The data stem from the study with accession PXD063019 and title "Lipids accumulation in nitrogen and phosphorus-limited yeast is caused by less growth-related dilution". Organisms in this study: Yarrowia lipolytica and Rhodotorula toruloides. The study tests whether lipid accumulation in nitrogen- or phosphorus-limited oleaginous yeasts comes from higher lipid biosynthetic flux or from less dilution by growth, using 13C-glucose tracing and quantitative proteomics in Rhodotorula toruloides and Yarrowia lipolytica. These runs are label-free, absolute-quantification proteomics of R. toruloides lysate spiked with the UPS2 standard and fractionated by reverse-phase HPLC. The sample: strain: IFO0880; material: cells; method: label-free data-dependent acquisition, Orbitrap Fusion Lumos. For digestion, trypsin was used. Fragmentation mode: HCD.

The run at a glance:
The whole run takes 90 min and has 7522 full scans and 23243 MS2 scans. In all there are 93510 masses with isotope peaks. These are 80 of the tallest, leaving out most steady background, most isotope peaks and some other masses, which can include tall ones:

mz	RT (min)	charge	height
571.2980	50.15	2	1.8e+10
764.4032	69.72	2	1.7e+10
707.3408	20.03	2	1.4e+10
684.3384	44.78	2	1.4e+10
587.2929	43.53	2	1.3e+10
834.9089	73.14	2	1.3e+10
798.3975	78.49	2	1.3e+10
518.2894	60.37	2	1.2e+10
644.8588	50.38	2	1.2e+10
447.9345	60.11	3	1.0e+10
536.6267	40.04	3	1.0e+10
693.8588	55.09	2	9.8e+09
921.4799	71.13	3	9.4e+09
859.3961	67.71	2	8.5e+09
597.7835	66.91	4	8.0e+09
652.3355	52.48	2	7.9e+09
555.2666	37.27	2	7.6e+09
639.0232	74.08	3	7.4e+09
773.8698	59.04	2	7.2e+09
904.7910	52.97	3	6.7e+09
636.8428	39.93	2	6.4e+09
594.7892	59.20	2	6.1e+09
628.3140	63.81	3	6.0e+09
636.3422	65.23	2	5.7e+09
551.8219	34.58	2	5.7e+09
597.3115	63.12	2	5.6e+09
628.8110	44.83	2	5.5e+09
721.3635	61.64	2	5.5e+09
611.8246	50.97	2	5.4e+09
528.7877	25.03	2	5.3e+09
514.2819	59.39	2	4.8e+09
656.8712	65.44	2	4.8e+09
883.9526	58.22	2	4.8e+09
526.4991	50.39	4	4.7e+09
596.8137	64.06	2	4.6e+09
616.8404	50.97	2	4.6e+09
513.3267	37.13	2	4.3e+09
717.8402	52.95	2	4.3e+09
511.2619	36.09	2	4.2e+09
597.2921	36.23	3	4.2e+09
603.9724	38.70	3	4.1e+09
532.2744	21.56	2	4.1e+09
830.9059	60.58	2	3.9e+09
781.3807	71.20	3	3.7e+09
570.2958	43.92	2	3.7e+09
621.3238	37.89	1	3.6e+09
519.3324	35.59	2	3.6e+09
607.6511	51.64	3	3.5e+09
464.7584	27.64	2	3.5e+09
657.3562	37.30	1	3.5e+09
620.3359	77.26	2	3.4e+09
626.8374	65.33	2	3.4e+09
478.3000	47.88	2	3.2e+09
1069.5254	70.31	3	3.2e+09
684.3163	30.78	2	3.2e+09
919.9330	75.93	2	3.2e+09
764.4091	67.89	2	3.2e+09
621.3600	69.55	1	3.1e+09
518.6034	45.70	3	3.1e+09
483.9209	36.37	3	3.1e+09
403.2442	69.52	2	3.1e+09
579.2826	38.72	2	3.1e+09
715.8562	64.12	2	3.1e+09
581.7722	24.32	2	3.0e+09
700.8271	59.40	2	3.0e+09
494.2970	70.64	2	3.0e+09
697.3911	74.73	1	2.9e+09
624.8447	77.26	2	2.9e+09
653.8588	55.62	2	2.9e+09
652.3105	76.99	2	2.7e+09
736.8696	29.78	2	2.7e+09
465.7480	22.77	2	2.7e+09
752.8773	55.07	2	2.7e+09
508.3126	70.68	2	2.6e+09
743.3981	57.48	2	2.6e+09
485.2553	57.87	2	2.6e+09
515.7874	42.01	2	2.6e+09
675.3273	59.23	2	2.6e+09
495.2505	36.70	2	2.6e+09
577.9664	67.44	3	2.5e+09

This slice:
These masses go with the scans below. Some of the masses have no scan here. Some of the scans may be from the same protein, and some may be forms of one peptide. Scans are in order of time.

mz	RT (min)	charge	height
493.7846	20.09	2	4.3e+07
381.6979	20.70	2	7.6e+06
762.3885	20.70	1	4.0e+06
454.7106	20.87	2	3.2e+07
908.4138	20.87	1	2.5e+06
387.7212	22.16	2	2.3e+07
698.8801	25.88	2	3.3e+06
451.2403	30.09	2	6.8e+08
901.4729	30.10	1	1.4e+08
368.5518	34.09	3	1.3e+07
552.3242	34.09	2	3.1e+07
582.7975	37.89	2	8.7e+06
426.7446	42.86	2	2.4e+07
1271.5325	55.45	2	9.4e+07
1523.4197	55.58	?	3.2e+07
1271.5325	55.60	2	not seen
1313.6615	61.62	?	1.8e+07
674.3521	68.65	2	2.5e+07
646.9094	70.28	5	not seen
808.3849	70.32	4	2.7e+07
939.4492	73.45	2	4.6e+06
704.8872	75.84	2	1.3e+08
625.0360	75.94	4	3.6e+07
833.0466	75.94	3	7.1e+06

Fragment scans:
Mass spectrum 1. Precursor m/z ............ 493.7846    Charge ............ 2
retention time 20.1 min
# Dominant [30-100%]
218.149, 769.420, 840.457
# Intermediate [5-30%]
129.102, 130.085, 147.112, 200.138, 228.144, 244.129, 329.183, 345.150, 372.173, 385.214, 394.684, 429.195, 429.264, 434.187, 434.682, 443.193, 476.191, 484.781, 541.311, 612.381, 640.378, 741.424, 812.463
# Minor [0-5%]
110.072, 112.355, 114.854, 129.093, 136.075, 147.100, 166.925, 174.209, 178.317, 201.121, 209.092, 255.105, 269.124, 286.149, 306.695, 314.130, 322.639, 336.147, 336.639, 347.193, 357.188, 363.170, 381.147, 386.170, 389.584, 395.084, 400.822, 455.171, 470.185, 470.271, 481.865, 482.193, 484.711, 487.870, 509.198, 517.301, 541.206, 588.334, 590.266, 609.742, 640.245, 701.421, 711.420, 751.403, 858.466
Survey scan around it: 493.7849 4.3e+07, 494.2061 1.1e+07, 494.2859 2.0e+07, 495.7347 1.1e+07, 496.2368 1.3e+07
Assignment: ERIAAVEAK
Probability correct: 99%
Fragment assignments: 769.420 b7 | 218.149 y2 | 840.457 b8 | 129.102 y1-H2O | 147.112 y1 | 640.378 b6 | 429.264 y8++ | 741.424 a7 | 484.781 parent-H2O++ | 130.085 y1-NH3 | 541.311 b5 | 612.381 a6 | 812.463 a8 | 329.183 y3-H2O | 385.214 b7++ | 200.138 y2-H2O | 347.193 y3 | 701.421 y7 | 269.124 b2-NH3 | 588.334 y6 | 517.301 y5 | 470.271 b4 | 286.149 b2 | 751.403 b7-H2O | 201.121 y2-NH3

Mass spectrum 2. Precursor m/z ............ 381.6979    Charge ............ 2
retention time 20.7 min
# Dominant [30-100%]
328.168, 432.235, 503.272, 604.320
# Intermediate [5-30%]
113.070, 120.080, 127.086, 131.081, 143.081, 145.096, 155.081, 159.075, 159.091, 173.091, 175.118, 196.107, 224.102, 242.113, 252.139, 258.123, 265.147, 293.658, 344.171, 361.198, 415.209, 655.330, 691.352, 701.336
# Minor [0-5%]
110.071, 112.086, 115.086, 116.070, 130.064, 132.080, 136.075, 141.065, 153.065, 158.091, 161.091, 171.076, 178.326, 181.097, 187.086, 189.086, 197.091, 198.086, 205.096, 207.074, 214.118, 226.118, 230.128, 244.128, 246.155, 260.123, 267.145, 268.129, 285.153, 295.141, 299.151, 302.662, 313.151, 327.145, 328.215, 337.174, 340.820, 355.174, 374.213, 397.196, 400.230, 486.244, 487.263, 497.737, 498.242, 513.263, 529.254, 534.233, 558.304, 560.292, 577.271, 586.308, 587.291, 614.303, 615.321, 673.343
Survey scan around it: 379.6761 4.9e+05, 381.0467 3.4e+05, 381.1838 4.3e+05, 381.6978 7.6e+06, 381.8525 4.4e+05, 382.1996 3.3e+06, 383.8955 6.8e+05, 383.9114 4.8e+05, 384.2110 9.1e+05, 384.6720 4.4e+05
Assignment: ASTAAWR
Probability correct: 99%
Fragment assignments: 503.272 y4 | 432.235 y3 | 604.320 y5 | 361.198 y2 | 175.118 y1 | 691.352 y6 | 131.081 a2 | 293.658 y5-H2O++ | 159.075 b2 | 145.096 internal TA-CO | 242.113 b3-H2O | 344.171 y2-NH3 | 159.091 imm(W) | 155.081 internal TA-H2O | 173.091 internal TA | 143.081 internal AA | 252.139 y4++ | 415.209 y3-NH3 | 258.123 internal AW | 337.174 y6-H2O++ | 158.091 y1-NH3 | 171.076 internal ST-H2O | 161.091 internal ST-CO | 189.086 internal ST | 673.343 y6-H2O | 226.118 internal TAA-H2O | 230.128 internal AW-CO | 313.151 b4-H2O | 486.244 y4-NH3 | 141.065 b2-H2O | 302.662 y5++ | 244.128 internal TAA | 115.086 internal AA-CO | 586.308 y5-H2O | 587.291 y5-NH3 | 260.123 b3 | 112.086 imm(R-NH3)

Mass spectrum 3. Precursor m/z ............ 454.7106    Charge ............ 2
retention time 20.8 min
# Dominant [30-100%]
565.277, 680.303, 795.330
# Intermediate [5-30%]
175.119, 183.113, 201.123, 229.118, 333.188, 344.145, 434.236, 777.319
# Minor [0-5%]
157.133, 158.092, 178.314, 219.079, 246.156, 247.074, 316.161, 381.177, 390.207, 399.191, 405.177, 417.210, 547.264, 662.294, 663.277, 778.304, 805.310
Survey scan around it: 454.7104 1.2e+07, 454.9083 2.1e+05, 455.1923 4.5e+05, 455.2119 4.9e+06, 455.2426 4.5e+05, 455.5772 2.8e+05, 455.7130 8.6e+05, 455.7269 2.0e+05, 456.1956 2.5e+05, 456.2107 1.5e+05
Assignment: IDDMTSAR
Probability correct: 99%
Fragment assignments: 795.330 y7 | 680.303 y6 | 565.277 y5 | 434.236 y4 | 201.123 a2 | 229.118 b2 | 344.145 b3 | 333.188 y3 | 777.319 y7-H2O | 175.119 y1 | 662.294 y6-H2O | 316.161 y3-NH3 | 219.079 internal DM-CO | 417.210 y4-NH3 | 158.092 y1-NH3 | 246.156 y2 | 778.304 y7-NH3 | 247.074 internal DM | 547.264 y5-H2O

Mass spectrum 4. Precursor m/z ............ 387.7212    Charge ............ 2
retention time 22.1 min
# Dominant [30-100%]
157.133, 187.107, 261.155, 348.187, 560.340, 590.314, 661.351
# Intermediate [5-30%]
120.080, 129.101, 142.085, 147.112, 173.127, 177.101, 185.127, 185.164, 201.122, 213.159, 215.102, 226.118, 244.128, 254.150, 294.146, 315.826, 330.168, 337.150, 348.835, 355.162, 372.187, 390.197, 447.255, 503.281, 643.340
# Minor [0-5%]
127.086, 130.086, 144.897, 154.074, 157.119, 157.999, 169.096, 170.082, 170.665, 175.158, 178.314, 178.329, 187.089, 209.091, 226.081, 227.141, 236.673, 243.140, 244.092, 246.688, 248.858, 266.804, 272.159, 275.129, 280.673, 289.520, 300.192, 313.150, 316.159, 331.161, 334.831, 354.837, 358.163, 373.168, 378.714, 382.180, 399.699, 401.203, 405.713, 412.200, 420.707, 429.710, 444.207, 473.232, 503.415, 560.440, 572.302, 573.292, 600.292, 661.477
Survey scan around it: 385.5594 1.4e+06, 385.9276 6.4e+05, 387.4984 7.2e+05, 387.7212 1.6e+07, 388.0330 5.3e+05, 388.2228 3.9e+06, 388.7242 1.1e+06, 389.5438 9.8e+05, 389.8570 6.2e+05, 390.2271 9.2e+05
Assignment: LASLENK
Probability correct: 99%
Fragment assignments: 590.314 y5 | 661.351 y6 | 157.133 a2 | 261.155 y2 | 185.127 b2 | 129.101 y1-H2O | 372.187 y3-H2O | 244.128 y2-NH3 | 390.197 y3 | 173.127 internal SL-CO | 643.340 y6-H2O | 201.122 internal SL | 147.112 y1 | 503.281 y4 | 254.150 b3-H2O | 272.159 b3 | 243.140 y4-H2O++ | 401.203 internal ASLE | 130.086 y1-NH3 | 573.292 y5-NH3 | 572.302 y5-H2O | 244.092 internal EN | 373.168 y3-NH3 | 444.207 internal SLEN | 378.714 parent-H2O++ | 226.081 internal EN-H2O

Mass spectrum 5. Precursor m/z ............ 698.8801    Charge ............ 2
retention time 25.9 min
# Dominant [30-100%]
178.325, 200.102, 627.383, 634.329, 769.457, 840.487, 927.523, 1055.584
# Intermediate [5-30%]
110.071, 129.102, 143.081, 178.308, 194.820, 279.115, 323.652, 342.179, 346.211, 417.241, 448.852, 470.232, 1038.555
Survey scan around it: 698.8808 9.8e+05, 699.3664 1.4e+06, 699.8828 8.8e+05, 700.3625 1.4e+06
Assignment: AAAQQSAAAPLAAQK
Probability correct: 99%
Fragment assignments: 927.523 y10 | 627.383 y6 | 769.457 y8 | 840.487 y9 | 1055.584 y11 | 200.102 internal AQ | 1038.555 y11-NH3 | 342.179 b4 | 346.211 y3 | 417.241 y4 | 143.081 b2 | 470.232 b5 | 129.102 y1-H2O

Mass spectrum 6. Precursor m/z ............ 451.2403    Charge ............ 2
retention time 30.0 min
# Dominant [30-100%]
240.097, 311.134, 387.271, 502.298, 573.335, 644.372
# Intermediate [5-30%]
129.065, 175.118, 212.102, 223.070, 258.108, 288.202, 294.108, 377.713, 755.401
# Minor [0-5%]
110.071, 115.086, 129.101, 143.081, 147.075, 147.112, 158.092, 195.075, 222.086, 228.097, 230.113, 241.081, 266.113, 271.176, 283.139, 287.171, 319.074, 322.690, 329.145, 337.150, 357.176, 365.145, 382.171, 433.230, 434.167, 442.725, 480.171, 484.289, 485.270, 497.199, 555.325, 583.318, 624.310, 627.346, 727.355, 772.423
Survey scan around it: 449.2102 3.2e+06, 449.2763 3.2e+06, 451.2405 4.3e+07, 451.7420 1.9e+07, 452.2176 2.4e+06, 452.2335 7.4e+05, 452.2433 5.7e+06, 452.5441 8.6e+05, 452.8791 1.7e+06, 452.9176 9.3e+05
Assignment: EQAADVLR
Probability correct: 99%
Fragment assignments: 644.372 y6 | 502.298 y4 | 240.097 b2-H2O | 573.335 y5 | 311.134 b3-H2O | 387.271 y3 | 288.202 y2 | 175.118 y1 | 258.108 b2 | 755.401 y7-NH3 | 377.713 y7-H2O++ | 241.081 b2-NH3 | 497.199 b5-H2O | 271.176 y2-NH3 | 382.171 b4-H2O | 143.081 internal AA | 115.086 internal AA-CO | 442.725 parent-NH3++ | 357.176 internal AADV | 322.690 y6++ | 727.355 b7 | 329.145 b3 | 484.289 y4-H2O | 158.092 y1-NH3 | 230.113 a2 | 555.325 y5-H2O | 627.346 y6-NH3 | 485.270 y4-NH3 | 772.423 y7 | 287.171 y5++

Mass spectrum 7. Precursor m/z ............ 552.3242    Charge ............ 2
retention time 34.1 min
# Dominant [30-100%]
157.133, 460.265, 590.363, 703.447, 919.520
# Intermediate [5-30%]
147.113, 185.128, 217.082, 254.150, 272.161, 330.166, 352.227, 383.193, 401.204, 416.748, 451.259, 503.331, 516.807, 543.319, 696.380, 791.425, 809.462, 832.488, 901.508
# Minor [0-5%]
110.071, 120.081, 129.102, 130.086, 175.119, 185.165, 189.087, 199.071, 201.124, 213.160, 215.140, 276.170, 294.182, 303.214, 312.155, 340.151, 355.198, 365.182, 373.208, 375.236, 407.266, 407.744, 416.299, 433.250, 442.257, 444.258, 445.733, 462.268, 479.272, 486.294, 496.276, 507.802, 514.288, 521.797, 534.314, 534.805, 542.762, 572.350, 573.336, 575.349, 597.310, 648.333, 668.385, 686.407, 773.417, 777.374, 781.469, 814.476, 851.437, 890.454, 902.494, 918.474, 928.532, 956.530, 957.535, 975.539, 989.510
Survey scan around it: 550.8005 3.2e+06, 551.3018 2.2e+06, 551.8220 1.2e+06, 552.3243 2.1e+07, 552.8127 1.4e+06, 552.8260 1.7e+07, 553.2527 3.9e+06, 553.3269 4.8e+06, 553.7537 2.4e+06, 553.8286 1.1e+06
Assignment: ALSEISSLRK
Probability correct: 99%
Fragment assignments: 919.520 y8 | 460.265 y8++ | 590.363 y5 | 157.133 a2 | 703.447 y6 | 185.128 b2 | 832.488 y7 | 543.319 parent-H2O++ | 516.807 y9++ | 401.204 b4 | 383.193 b4-H2O | 503.331 y4 | 217.082 internal SE | 272.161 b3 | 451.259 y8-H2O++ | 147.113 y1 | 352.227 y6++ | 330.166 internal LSE | 901.508 y8-H2O | 416.748 y7++ | 254.150 b3-H2O | 957.535 b9 | 129.102 y1-H2O | 486.294 a5 | 407.744 y7-H2O++ | 303.214 y2 | 189.087 internal SE-CO | 496.276 b5-H2O | 514.288 b5 | 416.299 y3 | 373.208 a4 | 130.086 y1-NH3 | 902.494 y8-NH3 | 507.802 y9-H2O++ | 199.071 internal SE-H2O | 312.155 internal LSE-H2O | 573.336 y5-NH3 | 201.124 internal LS | 572.350 y5-H2O | 814.476 y7-H2O | 444.258 internal SSLR | 479.272 b9++
Further peaks fit a co-eluting peptide: TRAPNGVLFK, charge 2, m/z 551.82; its peaks: 294.182 y2 | 407.266 y3 | 597.310 b6 | 696.380 b7 | 809.462 b8 | 956.530 b9

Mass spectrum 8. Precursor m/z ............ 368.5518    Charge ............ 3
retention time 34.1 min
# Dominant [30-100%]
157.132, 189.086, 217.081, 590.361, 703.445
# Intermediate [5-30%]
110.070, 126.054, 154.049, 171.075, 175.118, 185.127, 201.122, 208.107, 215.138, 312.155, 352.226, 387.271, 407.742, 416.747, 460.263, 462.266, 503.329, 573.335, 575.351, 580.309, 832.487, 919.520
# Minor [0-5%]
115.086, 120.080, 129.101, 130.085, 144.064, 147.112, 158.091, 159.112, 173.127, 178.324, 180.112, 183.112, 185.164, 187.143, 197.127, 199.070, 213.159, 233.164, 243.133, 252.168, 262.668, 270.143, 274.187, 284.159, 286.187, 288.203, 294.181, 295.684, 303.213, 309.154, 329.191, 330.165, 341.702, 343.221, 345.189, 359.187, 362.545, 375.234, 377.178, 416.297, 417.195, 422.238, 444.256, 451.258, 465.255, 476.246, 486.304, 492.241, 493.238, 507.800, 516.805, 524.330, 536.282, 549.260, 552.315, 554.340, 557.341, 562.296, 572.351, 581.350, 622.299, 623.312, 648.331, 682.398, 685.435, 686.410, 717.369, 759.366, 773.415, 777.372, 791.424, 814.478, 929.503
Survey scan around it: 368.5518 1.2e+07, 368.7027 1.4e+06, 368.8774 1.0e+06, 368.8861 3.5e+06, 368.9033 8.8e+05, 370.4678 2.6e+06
The same neutral mass as scan 7, in a different charge state and at about the same time. The peaks in common include that scan's y5, y6, y6++, y7, y7++, y8, y8++ and y9++.
Assignment: ALSEISSLRK
Probability correct: 99%
Fragment assignments: 590.361 y5 | 157.132 a2 | 703.445 y6 | 217.081 internal SE | 189.086 internal SE-CO | 460.263 y8++ | 503.329 y4 | 352.226 y6++ | 407.742 y7-H2O++ | 185.127 b2 | 215.138 internal EI-CO | 832.487 y7 | 919.520 y8 | 312.155 internal LSE-H2O | 573.335 y5-NH3 | 201.122 internal LS | 416.747 y7++ | 572.351 y5-H2O | 173.127 internal LS-CO | 295.684 y5++ | 416.297 y3 | 330.165 internal LSE | 444.256 internal SSLR | 516.805 y9++ | 303.213 y2 | 685.435 y6-H2O | 147.112 y1 | 451.258 y8-H2O++ | 183.112 internal LS-H2O | 507.800 y9-H2O++ | 199.070 internal SE-H2O | 129.101 y1-H2O | 362.545 parent-H2O+++ | 286.187 y2-NH3 | 243.133 internal EI | 814.478 y7-H2O | 130.085 y1-NH3 | 486.304 y4-NH3 | 343.221 y6-H2O++ | 252.168 y4++ | 417.195 internal SEIS

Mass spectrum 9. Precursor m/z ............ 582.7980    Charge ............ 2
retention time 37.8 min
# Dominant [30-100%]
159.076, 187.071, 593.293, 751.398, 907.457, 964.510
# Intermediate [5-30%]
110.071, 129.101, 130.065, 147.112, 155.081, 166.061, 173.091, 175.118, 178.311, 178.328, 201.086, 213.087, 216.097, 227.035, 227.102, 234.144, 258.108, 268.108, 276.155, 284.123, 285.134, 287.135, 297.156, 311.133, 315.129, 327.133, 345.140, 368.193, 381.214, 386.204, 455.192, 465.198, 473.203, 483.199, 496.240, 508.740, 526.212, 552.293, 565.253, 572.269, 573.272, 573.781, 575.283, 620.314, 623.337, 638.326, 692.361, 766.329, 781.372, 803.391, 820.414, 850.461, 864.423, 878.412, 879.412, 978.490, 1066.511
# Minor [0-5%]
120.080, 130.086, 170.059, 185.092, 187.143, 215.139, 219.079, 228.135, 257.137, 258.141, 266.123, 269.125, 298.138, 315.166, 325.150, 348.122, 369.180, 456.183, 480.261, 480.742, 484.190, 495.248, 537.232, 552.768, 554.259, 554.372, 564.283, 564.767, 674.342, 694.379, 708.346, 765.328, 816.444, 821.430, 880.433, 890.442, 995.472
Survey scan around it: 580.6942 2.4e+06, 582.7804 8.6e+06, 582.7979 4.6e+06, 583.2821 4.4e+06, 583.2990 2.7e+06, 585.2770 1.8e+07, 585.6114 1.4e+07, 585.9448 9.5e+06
Assignment: AEGGVGAAYIEK
Probability correct: 50%
Alternatives: AEGGVGAAYLEK (50%)
The I/L forms fit the peaks equally well.
Fragment assignments under the best match: 964.510 y10 | 751.398 y7 | 173.091 a2 | 258.108 b3 | 201.086 b2 | 147.112 y1 | 129.101 y1-H2O | 623.337 y5 | 850.461 y8 | 287.135 a4 | 552.293 y4 | 276.155 y2 | 315.129 b4 | 258.141 y2-H2O | 130.086 y1-NH3 | 694.379 y6 | 228.135 internal VGA

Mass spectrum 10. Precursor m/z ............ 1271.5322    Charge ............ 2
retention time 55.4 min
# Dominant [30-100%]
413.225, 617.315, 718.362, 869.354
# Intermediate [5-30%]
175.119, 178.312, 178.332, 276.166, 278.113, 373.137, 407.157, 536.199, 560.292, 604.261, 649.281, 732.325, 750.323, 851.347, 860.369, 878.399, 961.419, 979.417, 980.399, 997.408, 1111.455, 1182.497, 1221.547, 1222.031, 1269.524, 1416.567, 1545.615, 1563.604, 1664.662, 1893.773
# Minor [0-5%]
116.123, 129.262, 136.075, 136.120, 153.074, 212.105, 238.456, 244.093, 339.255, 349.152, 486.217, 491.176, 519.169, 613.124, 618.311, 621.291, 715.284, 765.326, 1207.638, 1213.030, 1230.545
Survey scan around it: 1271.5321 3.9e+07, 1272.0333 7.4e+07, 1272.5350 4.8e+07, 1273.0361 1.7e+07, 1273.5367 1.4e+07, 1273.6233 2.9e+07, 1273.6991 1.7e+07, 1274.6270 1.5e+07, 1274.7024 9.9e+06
Assignment: YNEELTQTFM(+15.99)SANQC(+47.98)TGFHTR
Probability correct: 90%
Fragment assignments: 617.315 y5 | 718.362 y6 | 413.225 y3 | 869.354 y7 | 1111.455 y9 | 1269.524 y11 | 276.166 y2 | 1182.497 y10 | 1416.567 y12 | 536.199 b4 | 1664.662 y14 | 407.157 b3 | 560.292 y4 | 980.399 y8-NH3 | 1563.604 y13 | 979.417 y8-H2O | 175.119 y1 | 278.113 b2 | 997.408 y8 | 732.325 b6-H2O | 750.323 b6 | 373.137 internal NEE | 1893.773 y16 | 1545.615 y13-H2O | 878.399 b7 | 649.281 b5 | 961.419 b8-H2O | 860.369 b7-H2O | 851.347 y7-H2O | 519.169 b4-NH3 | 244.093 internal NE | 486.217 internal NEEL | 136.075 imm(Y)

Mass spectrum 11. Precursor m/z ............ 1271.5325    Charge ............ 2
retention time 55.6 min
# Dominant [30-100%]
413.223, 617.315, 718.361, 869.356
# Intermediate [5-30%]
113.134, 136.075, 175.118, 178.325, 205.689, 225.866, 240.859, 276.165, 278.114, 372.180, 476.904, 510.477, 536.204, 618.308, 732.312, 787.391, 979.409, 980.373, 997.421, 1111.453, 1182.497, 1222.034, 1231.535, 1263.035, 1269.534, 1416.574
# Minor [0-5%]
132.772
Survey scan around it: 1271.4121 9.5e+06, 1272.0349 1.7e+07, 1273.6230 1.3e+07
Same precursor as scan 10 and at about the same time. Shared peaks include that scan's y5, y6, y7, y8, y9, y10, y11 and y12.
Assignment: YNEELTQTFM(+15.99)SANQC(+47.98)TGFHTR
Probability correct: 90%
Fragment assignments: 617.315 y5 | 718.361 y6 | 413.223 y3 | 869.356 y7 | 1111.453 y9 | 276.165 y2 | 1269.534 y11 | 536.204 b4 | 997.421 y8 | 1182.497 y10 | 1416.574 y12 | 980.373 y8-NH3 | 175.118 y1 | 979.409 y8-H2O | 1263.035 parent-NH3++ | 278.114 b2 | 732.312 b6-H2O | 136.075 imm(Y)

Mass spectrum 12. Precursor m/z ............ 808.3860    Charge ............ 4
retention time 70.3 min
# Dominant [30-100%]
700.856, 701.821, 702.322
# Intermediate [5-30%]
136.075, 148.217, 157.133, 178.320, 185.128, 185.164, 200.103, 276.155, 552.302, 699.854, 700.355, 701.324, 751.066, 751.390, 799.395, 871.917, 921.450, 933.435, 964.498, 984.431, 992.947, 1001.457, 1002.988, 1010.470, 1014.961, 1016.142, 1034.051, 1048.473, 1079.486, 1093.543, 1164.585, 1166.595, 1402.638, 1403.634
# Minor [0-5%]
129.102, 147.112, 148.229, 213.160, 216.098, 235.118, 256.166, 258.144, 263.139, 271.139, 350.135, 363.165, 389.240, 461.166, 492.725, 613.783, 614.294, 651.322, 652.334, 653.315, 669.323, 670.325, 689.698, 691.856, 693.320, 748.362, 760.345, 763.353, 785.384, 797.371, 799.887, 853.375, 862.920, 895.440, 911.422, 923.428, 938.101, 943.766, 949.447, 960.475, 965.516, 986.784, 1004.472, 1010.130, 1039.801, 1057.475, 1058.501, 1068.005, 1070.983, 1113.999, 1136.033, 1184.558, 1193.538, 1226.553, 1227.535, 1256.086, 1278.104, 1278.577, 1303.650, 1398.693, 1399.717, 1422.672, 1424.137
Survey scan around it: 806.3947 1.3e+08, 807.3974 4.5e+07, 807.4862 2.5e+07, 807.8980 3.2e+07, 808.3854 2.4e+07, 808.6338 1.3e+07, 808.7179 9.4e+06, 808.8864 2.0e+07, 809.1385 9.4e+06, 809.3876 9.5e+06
Assignment: IAAQYEGLNLEYVETNPHAEGGVGAAYIEK and an aluminium ion in place of three protons (+23.958 Da), position not fixed by the fragments
Probability correct: 45%
Alternatives: IAAQYEGLNLEYVETNPHAEGGVGAAYLEK with an aluminium ion in place of three protons (+23.958 Da); the site is not settled (45%)
The I/L forms fit the peaks equally well.
Fragment assignments under the best match: 185.128 b2 | 157.133 a2 | 136.075 imm(Y) | 699.854 y14++ | 700.355 y14++ isotope | 1016.142 y28+++ | 1002.988 y19++ | 1164.585 y12 | 921.450 y18++ | 1079.486 y20++ | 871.917 y17++ | 964.498 y10 | 751.390 y7 | 200.103 internal GAA | 276.155 y2 | 552.302 y4 | 1093.543 y11 | 1070.983 y20-NH3++ | 1278.104 y24++ | 1226.553 b11 | 147.112 y1 | 258.144 y2-H2O | 1136.033 y21++ | 129.102 y1-H2O | 256.166 b3 | 389.240 y3 | 1184.558 y22-NH3++ | 960.475 b9 | 363.165 internal AQY | 651.322 y13++ | 1039.801 y29+++ | 862.920 y17-H2O++ | 271.139 internal AAQ | 748.362 y15-NH3++ | 1424.137 y26++ | 1398.693 y14 | 350.135 internal YEG

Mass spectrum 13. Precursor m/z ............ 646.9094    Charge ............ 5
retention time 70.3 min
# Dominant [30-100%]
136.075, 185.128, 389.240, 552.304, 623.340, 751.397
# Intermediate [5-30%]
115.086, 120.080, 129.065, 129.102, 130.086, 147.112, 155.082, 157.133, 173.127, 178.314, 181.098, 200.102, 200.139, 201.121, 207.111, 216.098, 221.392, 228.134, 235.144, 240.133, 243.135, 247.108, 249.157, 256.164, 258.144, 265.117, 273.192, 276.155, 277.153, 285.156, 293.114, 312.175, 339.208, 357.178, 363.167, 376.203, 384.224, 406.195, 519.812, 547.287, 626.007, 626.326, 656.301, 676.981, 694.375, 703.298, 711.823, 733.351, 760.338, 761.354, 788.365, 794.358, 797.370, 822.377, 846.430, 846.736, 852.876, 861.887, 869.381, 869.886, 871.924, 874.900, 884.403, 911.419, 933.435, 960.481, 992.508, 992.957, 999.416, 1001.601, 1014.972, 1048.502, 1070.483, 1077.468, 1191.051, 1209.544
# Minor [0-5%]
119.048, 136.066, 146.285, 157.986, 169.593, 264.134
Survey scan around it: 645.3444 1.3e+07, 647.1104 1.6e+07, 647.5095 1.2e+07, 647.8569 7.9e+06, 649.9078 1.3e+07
Assignment: IAAQYEGLNLEYVETNPHAEGGVGAAYIEK + an aluminium ion in place of three protons (+23.958 Da) (site open)
Probability correct: 45%
Alternatives: IAAQYEGLNLEYVETNPHAEGGVGAAYLEK plus an aluminium ion in place of three protons (+23.958 Da), site not determined (45%)
The I/L forms fit the peaks equally well.
Fragment assignments under the best match: 623.340 y5 | 751.397 y7 | 136.075 imm(Y) | 552.304 y4 | 185.128 b2 | 389.240 y3 | 157.133 a2 | 200.102 internal AQ | 694.375 y6 | 276.155 y2 | 258.144 y2-H2O | 733.351 b7 | 960.481 b9 | 676.981 y19+++ | 147.112 y1 | 312.175 y5++ | 1070.483 y20-H2O++ | 384.224 b4 | 285.156 internal GLN | 228.134 internal LN | 129.102 y1-H2O | 129.065 internal GA | 933.435 y18++ | 846.430 b8 | 256.164 b3 | 376.203 y7++ | 1191.051 b22++ | 406.195 internal LEY | 243.135 internal LE | 547.287 b5 | 874.900 y17-H2O++ | 293.114 internal YE | 1014.972 y19++ | 200.139 internal LN-CO | 277.153 internal YI | 363.167 internal AQY | 265.117 internal YE-CO | 130.086 y1-NH3 | 357.178 internal NLE | 249.157 internal YI-CO | 216.098 internal TN

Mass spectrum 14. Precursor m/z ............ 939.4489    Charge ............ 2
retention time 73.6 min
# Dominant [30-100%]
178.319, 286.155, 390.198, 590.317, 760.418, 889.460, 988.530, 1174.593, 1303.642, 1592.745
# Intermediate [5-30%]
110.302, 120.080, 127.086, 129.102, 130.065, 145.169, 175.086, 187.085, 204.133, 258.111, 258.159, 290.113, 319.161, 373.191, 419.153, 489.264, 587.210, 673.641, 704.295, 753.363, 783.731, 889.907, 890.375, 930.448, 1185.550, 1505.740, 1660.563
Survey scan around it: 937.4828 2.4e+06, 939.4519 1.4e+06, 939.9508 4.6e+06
Assignment: VWSW(+15.99)EGEVEGLTVADGK
Probability correct: 90%
Fragment assignments: 1174.593 y12 | 1592.745 y15 | 889.460 y9 | 1303.642 y13 | 988.530 y10 | 760.418 y8 | 590.317 y6 | 286.155 b2 | 390.198 y4 | 258.159 a2 | 319.161 y3 | 290.113 internal SW(+15.99) | 489.264 y5 | 930.448 parent-H2O++ | 204.133 y2 | 1505.740 y14 | 419.153 internal SW(+15.99)E | 753.363 y14++ | 890.375 b7 | 889.907 y16++ | 373.191 b3 | 704.295 b5 | 129.102 y1-H2O

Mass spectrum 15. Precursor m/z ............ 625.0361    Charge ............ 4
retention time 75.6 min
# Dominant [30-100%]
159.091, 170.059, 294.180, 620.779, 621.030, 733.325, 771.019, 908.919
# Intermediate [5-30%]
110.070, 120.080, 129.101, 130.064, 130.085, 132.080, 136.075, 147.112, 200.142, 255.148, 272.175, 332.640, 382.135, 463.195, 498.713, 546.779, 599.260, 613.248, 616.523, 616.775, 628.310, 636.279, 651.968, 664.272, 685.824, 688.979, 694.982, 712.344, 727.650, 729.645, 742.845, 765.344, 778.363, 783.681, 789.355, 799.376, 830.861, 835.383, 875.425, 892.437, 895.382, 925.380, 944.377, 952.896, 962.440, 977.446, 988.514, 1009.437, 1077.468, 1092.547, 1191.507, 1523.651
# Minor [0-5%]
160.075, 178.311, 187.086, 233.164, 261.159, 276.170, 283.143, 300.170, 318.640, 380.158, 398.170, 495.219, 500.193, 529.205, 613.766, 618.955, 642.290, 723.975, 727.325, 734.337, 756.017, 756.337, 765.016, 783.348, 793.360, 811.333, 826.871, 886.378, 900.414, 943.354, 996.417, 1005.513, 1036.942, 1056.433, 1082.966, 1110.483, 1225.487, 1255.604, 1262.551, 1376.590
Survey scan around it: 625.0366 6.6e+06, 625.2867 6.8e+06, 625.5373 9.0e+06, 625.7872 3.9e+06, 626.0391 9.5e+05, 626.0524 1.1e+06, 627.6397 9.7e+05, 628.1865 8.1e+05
Assignment: WLDEHFNANDYSIVRC(+125.05)DFK
Probability correct: 99%
Fragment assignments: 771.019 y18+++ | 620.779 parent-NH3++++ | 733.325 y17+++ | 294.180 y2 | 621.030 parent-NH3++++ isotope | 159.091 imm(W) | 908.919 y14++ | 835.383 y13++ | 272.175 a2 | 628.310 y9++ | 778.363 y12++ | 742.845 y11++ | 120.080 imm(F) | 651.968 y15+++ | 694.982 y16+++ | 136.075 imm(Y) | 129.101 y1-H2O | 685.824 y10++ | 147.112 y1 | 546.779 y8++ | 1092.547 y8 | 110.070 imm(H) | 463.195 b7-NH3++ | 925.380 b7-NH3 | 599.260 internal VRC(+125.05)D | 382.135 internal DEH | 977.446 y15++ | 613.248 b10-NH3++ | 892.437 y6 | 130.085 y1-NH3 | 498.713 b8-NH3++ | 996.417 b8-NH3 | 1225.487 b10-NH3 | 826.871 y13-NH3++ | 300.170 b2 | 1005.513 y7 | 500.193 internal RC(+125.05)D | 793.360 y5 | 495.219 internal LDEH | 734.337 y11-NH3++ | 529.205 internal DEHF | 276.170 y2-H2O | 1255.604 y9

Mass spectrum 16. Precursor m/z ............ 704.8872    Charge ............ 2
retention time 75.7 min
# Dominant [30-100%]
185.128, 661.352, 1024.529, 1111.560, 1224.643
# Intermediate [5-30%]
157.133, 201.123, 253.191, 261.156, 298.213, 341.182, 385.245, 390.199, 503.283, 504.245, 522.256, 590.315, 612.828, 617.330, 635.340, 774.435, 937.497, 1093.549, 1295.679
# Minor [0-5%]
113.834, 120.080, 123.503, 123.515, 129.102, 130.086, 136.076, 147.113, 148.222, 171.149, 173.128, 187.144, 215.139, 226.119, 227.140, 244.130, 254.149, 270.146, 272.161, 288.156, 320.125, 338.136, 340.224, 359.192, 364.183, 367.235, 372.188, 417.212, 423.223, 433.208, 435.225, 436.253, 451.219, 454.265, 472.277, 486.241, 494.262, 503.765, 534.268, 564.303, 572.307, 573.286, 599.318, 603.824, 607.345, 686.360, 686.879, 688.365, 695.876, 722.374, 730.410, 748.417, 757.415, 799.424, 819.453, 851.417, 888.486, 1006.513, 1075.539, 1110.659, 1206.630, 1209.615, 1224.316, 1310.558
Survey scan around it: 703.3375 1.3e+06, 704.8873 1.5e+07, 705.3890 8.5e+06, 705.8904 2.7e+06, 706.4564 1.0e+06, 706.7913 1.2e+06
Compared with scan 4, the neutral mass is about 634.33 Da heavier. The peaks in common include that scan's b2, y1, y2, y3, y4, y5 and y6.
Assignment: IAISSYLASLENK
Probability correct: 99%
Fragment assignments: 1111.560 y10 | 1224.643 y11 | 185.128 b2 | 1024.529 y9 | 661.352 y6 | 774.435 y7 | 937.497 y8 | 590.315 y5 | 157.133 a2 | 1295.679 y12 | 298.213 b3 | 261.156 y2 | 201.123 internal IS | 635.340 b6 | 503.283 y4 | 617.330 b6-H2O | 1093.549 y10-H2O | 385.245 b4 | 390.199 y3 | 612.828 y11++ | 503.765 y9-H2O++ | 272.161 internal AIS | 372.188 y3-H2O | 173.128 internal IS-CO | 451.219 internal ISSY | 270.146 internal ISS-H2O | 367.235 b4-H2O | 359.192 internal AISS | 129.102 y1-H2O | 695.876 parent-H2O++ | 454.265 b5-H2O | 147.113 y1 | 607.345 a6 | 748.417 b7 | 1206.630 y11-H2O | 1006.513 y9-H2O | 320.125 internal SSY-H2O | 888.486 b9-H2O | 244.130 y2-NH3 | 254.149 internal AIS-H2O | 472.277 b5 | 338.136 internal SSY | 603.824 y11-H2O++ | 572.307 y5-H2O | 730.410 b7-H2O | 136.076 imm(Y) | 819.453 b8 | 288.156 internal ISS | 435.225 internal SYLA | 757.415 y7-NH3 | 573.286 y5-NH3 | 130.086 y1-NH3

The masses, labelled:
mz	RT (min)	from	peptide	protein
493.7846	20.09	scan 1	ERIAAVEAK	Nuclear segregation protein Bfr1 (A0A0K3CM39)
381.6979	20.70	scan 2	ASTAAWR	Nuclear segregation protein Bfr1 (A0A0K3CM39)
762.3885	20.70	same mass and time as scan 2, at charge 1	ASTAAWR	Nuclear segregation protein Bfr1 (A0A0K3CM39)
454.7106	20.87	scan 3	IDDMTSAR	Nuclear segregation protein Bfr1 (A0A0K3CM39)
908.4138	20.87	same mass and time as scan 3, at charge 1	IDDMTSAR	Nuclear segregation protein Bfr1 (A0A0K3CM39)
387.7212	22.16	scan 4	LASLENK	Elongation factor 1-gamma 1 (A0A0K3CL51)
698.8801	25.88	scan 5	AAAQQSAAAPLAAQK	Nuclear segregation protein Bfr1 (A0A0K3CM39)
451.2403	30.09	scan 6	EQAADVLR	Elongation factor 1-gamma 1 (A0A0K3CL51)
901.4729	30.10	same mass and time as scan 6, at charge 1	EQAADVLR	Elongation factor 1-gamma 1 (A0A0K3CL51)
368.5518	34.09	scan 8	ALSEISSLRK	Nuclear segregation protein Bfr1 (A0A0K3CM39)
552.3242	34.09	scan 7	ALSEISSLRK	Nuclear segregation protein Bfr1 (A0A0K3CM39)
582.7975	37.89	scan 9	AEGGVGAAYIEK (I or L uncertain)	Elongation factor 1-gamma 1 (A0A0K3CL51)
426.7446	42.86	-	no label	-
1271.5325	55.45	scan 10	YNEELTQTFM(+15.99)SANQC(+47.98)TGFHTR	Elongation factor 1-gamma 1 (A0A0K3CL51)
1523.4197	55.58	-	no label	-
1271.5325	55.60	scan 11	YNEELTQTFM(+15.99)SANQC(+47.98)TGFHTR	Elongation factor 1-gamma 1 (A0A0K3CL51)
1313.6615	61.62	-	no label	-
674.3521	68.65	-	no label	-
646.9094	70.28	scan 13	IAAQYEGLNLEYVETNPHAEGGVGAAYIEK with an aluminium ion in place of three protons (+23.958 Da) (unlocalised) (I or L uncertain)	Elongation factor 1-gamma 1 (A0A0K3CL51)
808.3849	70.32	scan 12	IAAQYEGLNLEYVETNPHAEGGVGAAYIEK with an aluminium ion in place of three protons (+23.958 Da) (unlocalised) (I or L uncertain)	Elongation factor 1-gamma 1 (A0A0K3CL51)
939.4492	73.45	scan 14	VWSW(+15.99)EGEVEGLTVADGK	Elongation factor 1-gamma 1 (A0A0K3CL51)
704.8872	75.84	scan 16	IAISSYLASLENK	Elongation factor 1-gamma 1 (A0A0K3CL51)
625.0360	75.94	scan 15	WLDEHFNANDYSIVRC(+125.05)DFK	Elongation factor 1-gamma 1 (A0A0K3CL51)
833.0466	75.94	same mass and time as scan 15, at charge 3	WLDEHFNANDYSIVRC(+125.05)DFK	Elongation factor 1-gamma 1 (A0A0K3CL51)

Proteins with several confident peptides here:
- Scans 1, 2, 3, 5, 7 and 8: 5 peptides of Nuclear segregation protein Bfr1 (FGENESH: predicted gene_11.119, A0A0K3CM39). These scans cover residues 23-37, 141-148, 183-192, 277-283 and 484-492 of its 560 residues.
- Scans 4, 6, 9, 10, 11, 12, 13, 14, 15 and 16: 8 peptides of Elongation factor 1-gamma 1 (FGENESH: predicted gene_11.40, A0A0K3CL51). These scans cover residues 18-47, 67-79, 88-95, 286-325 and 389-405 of its 408 residues.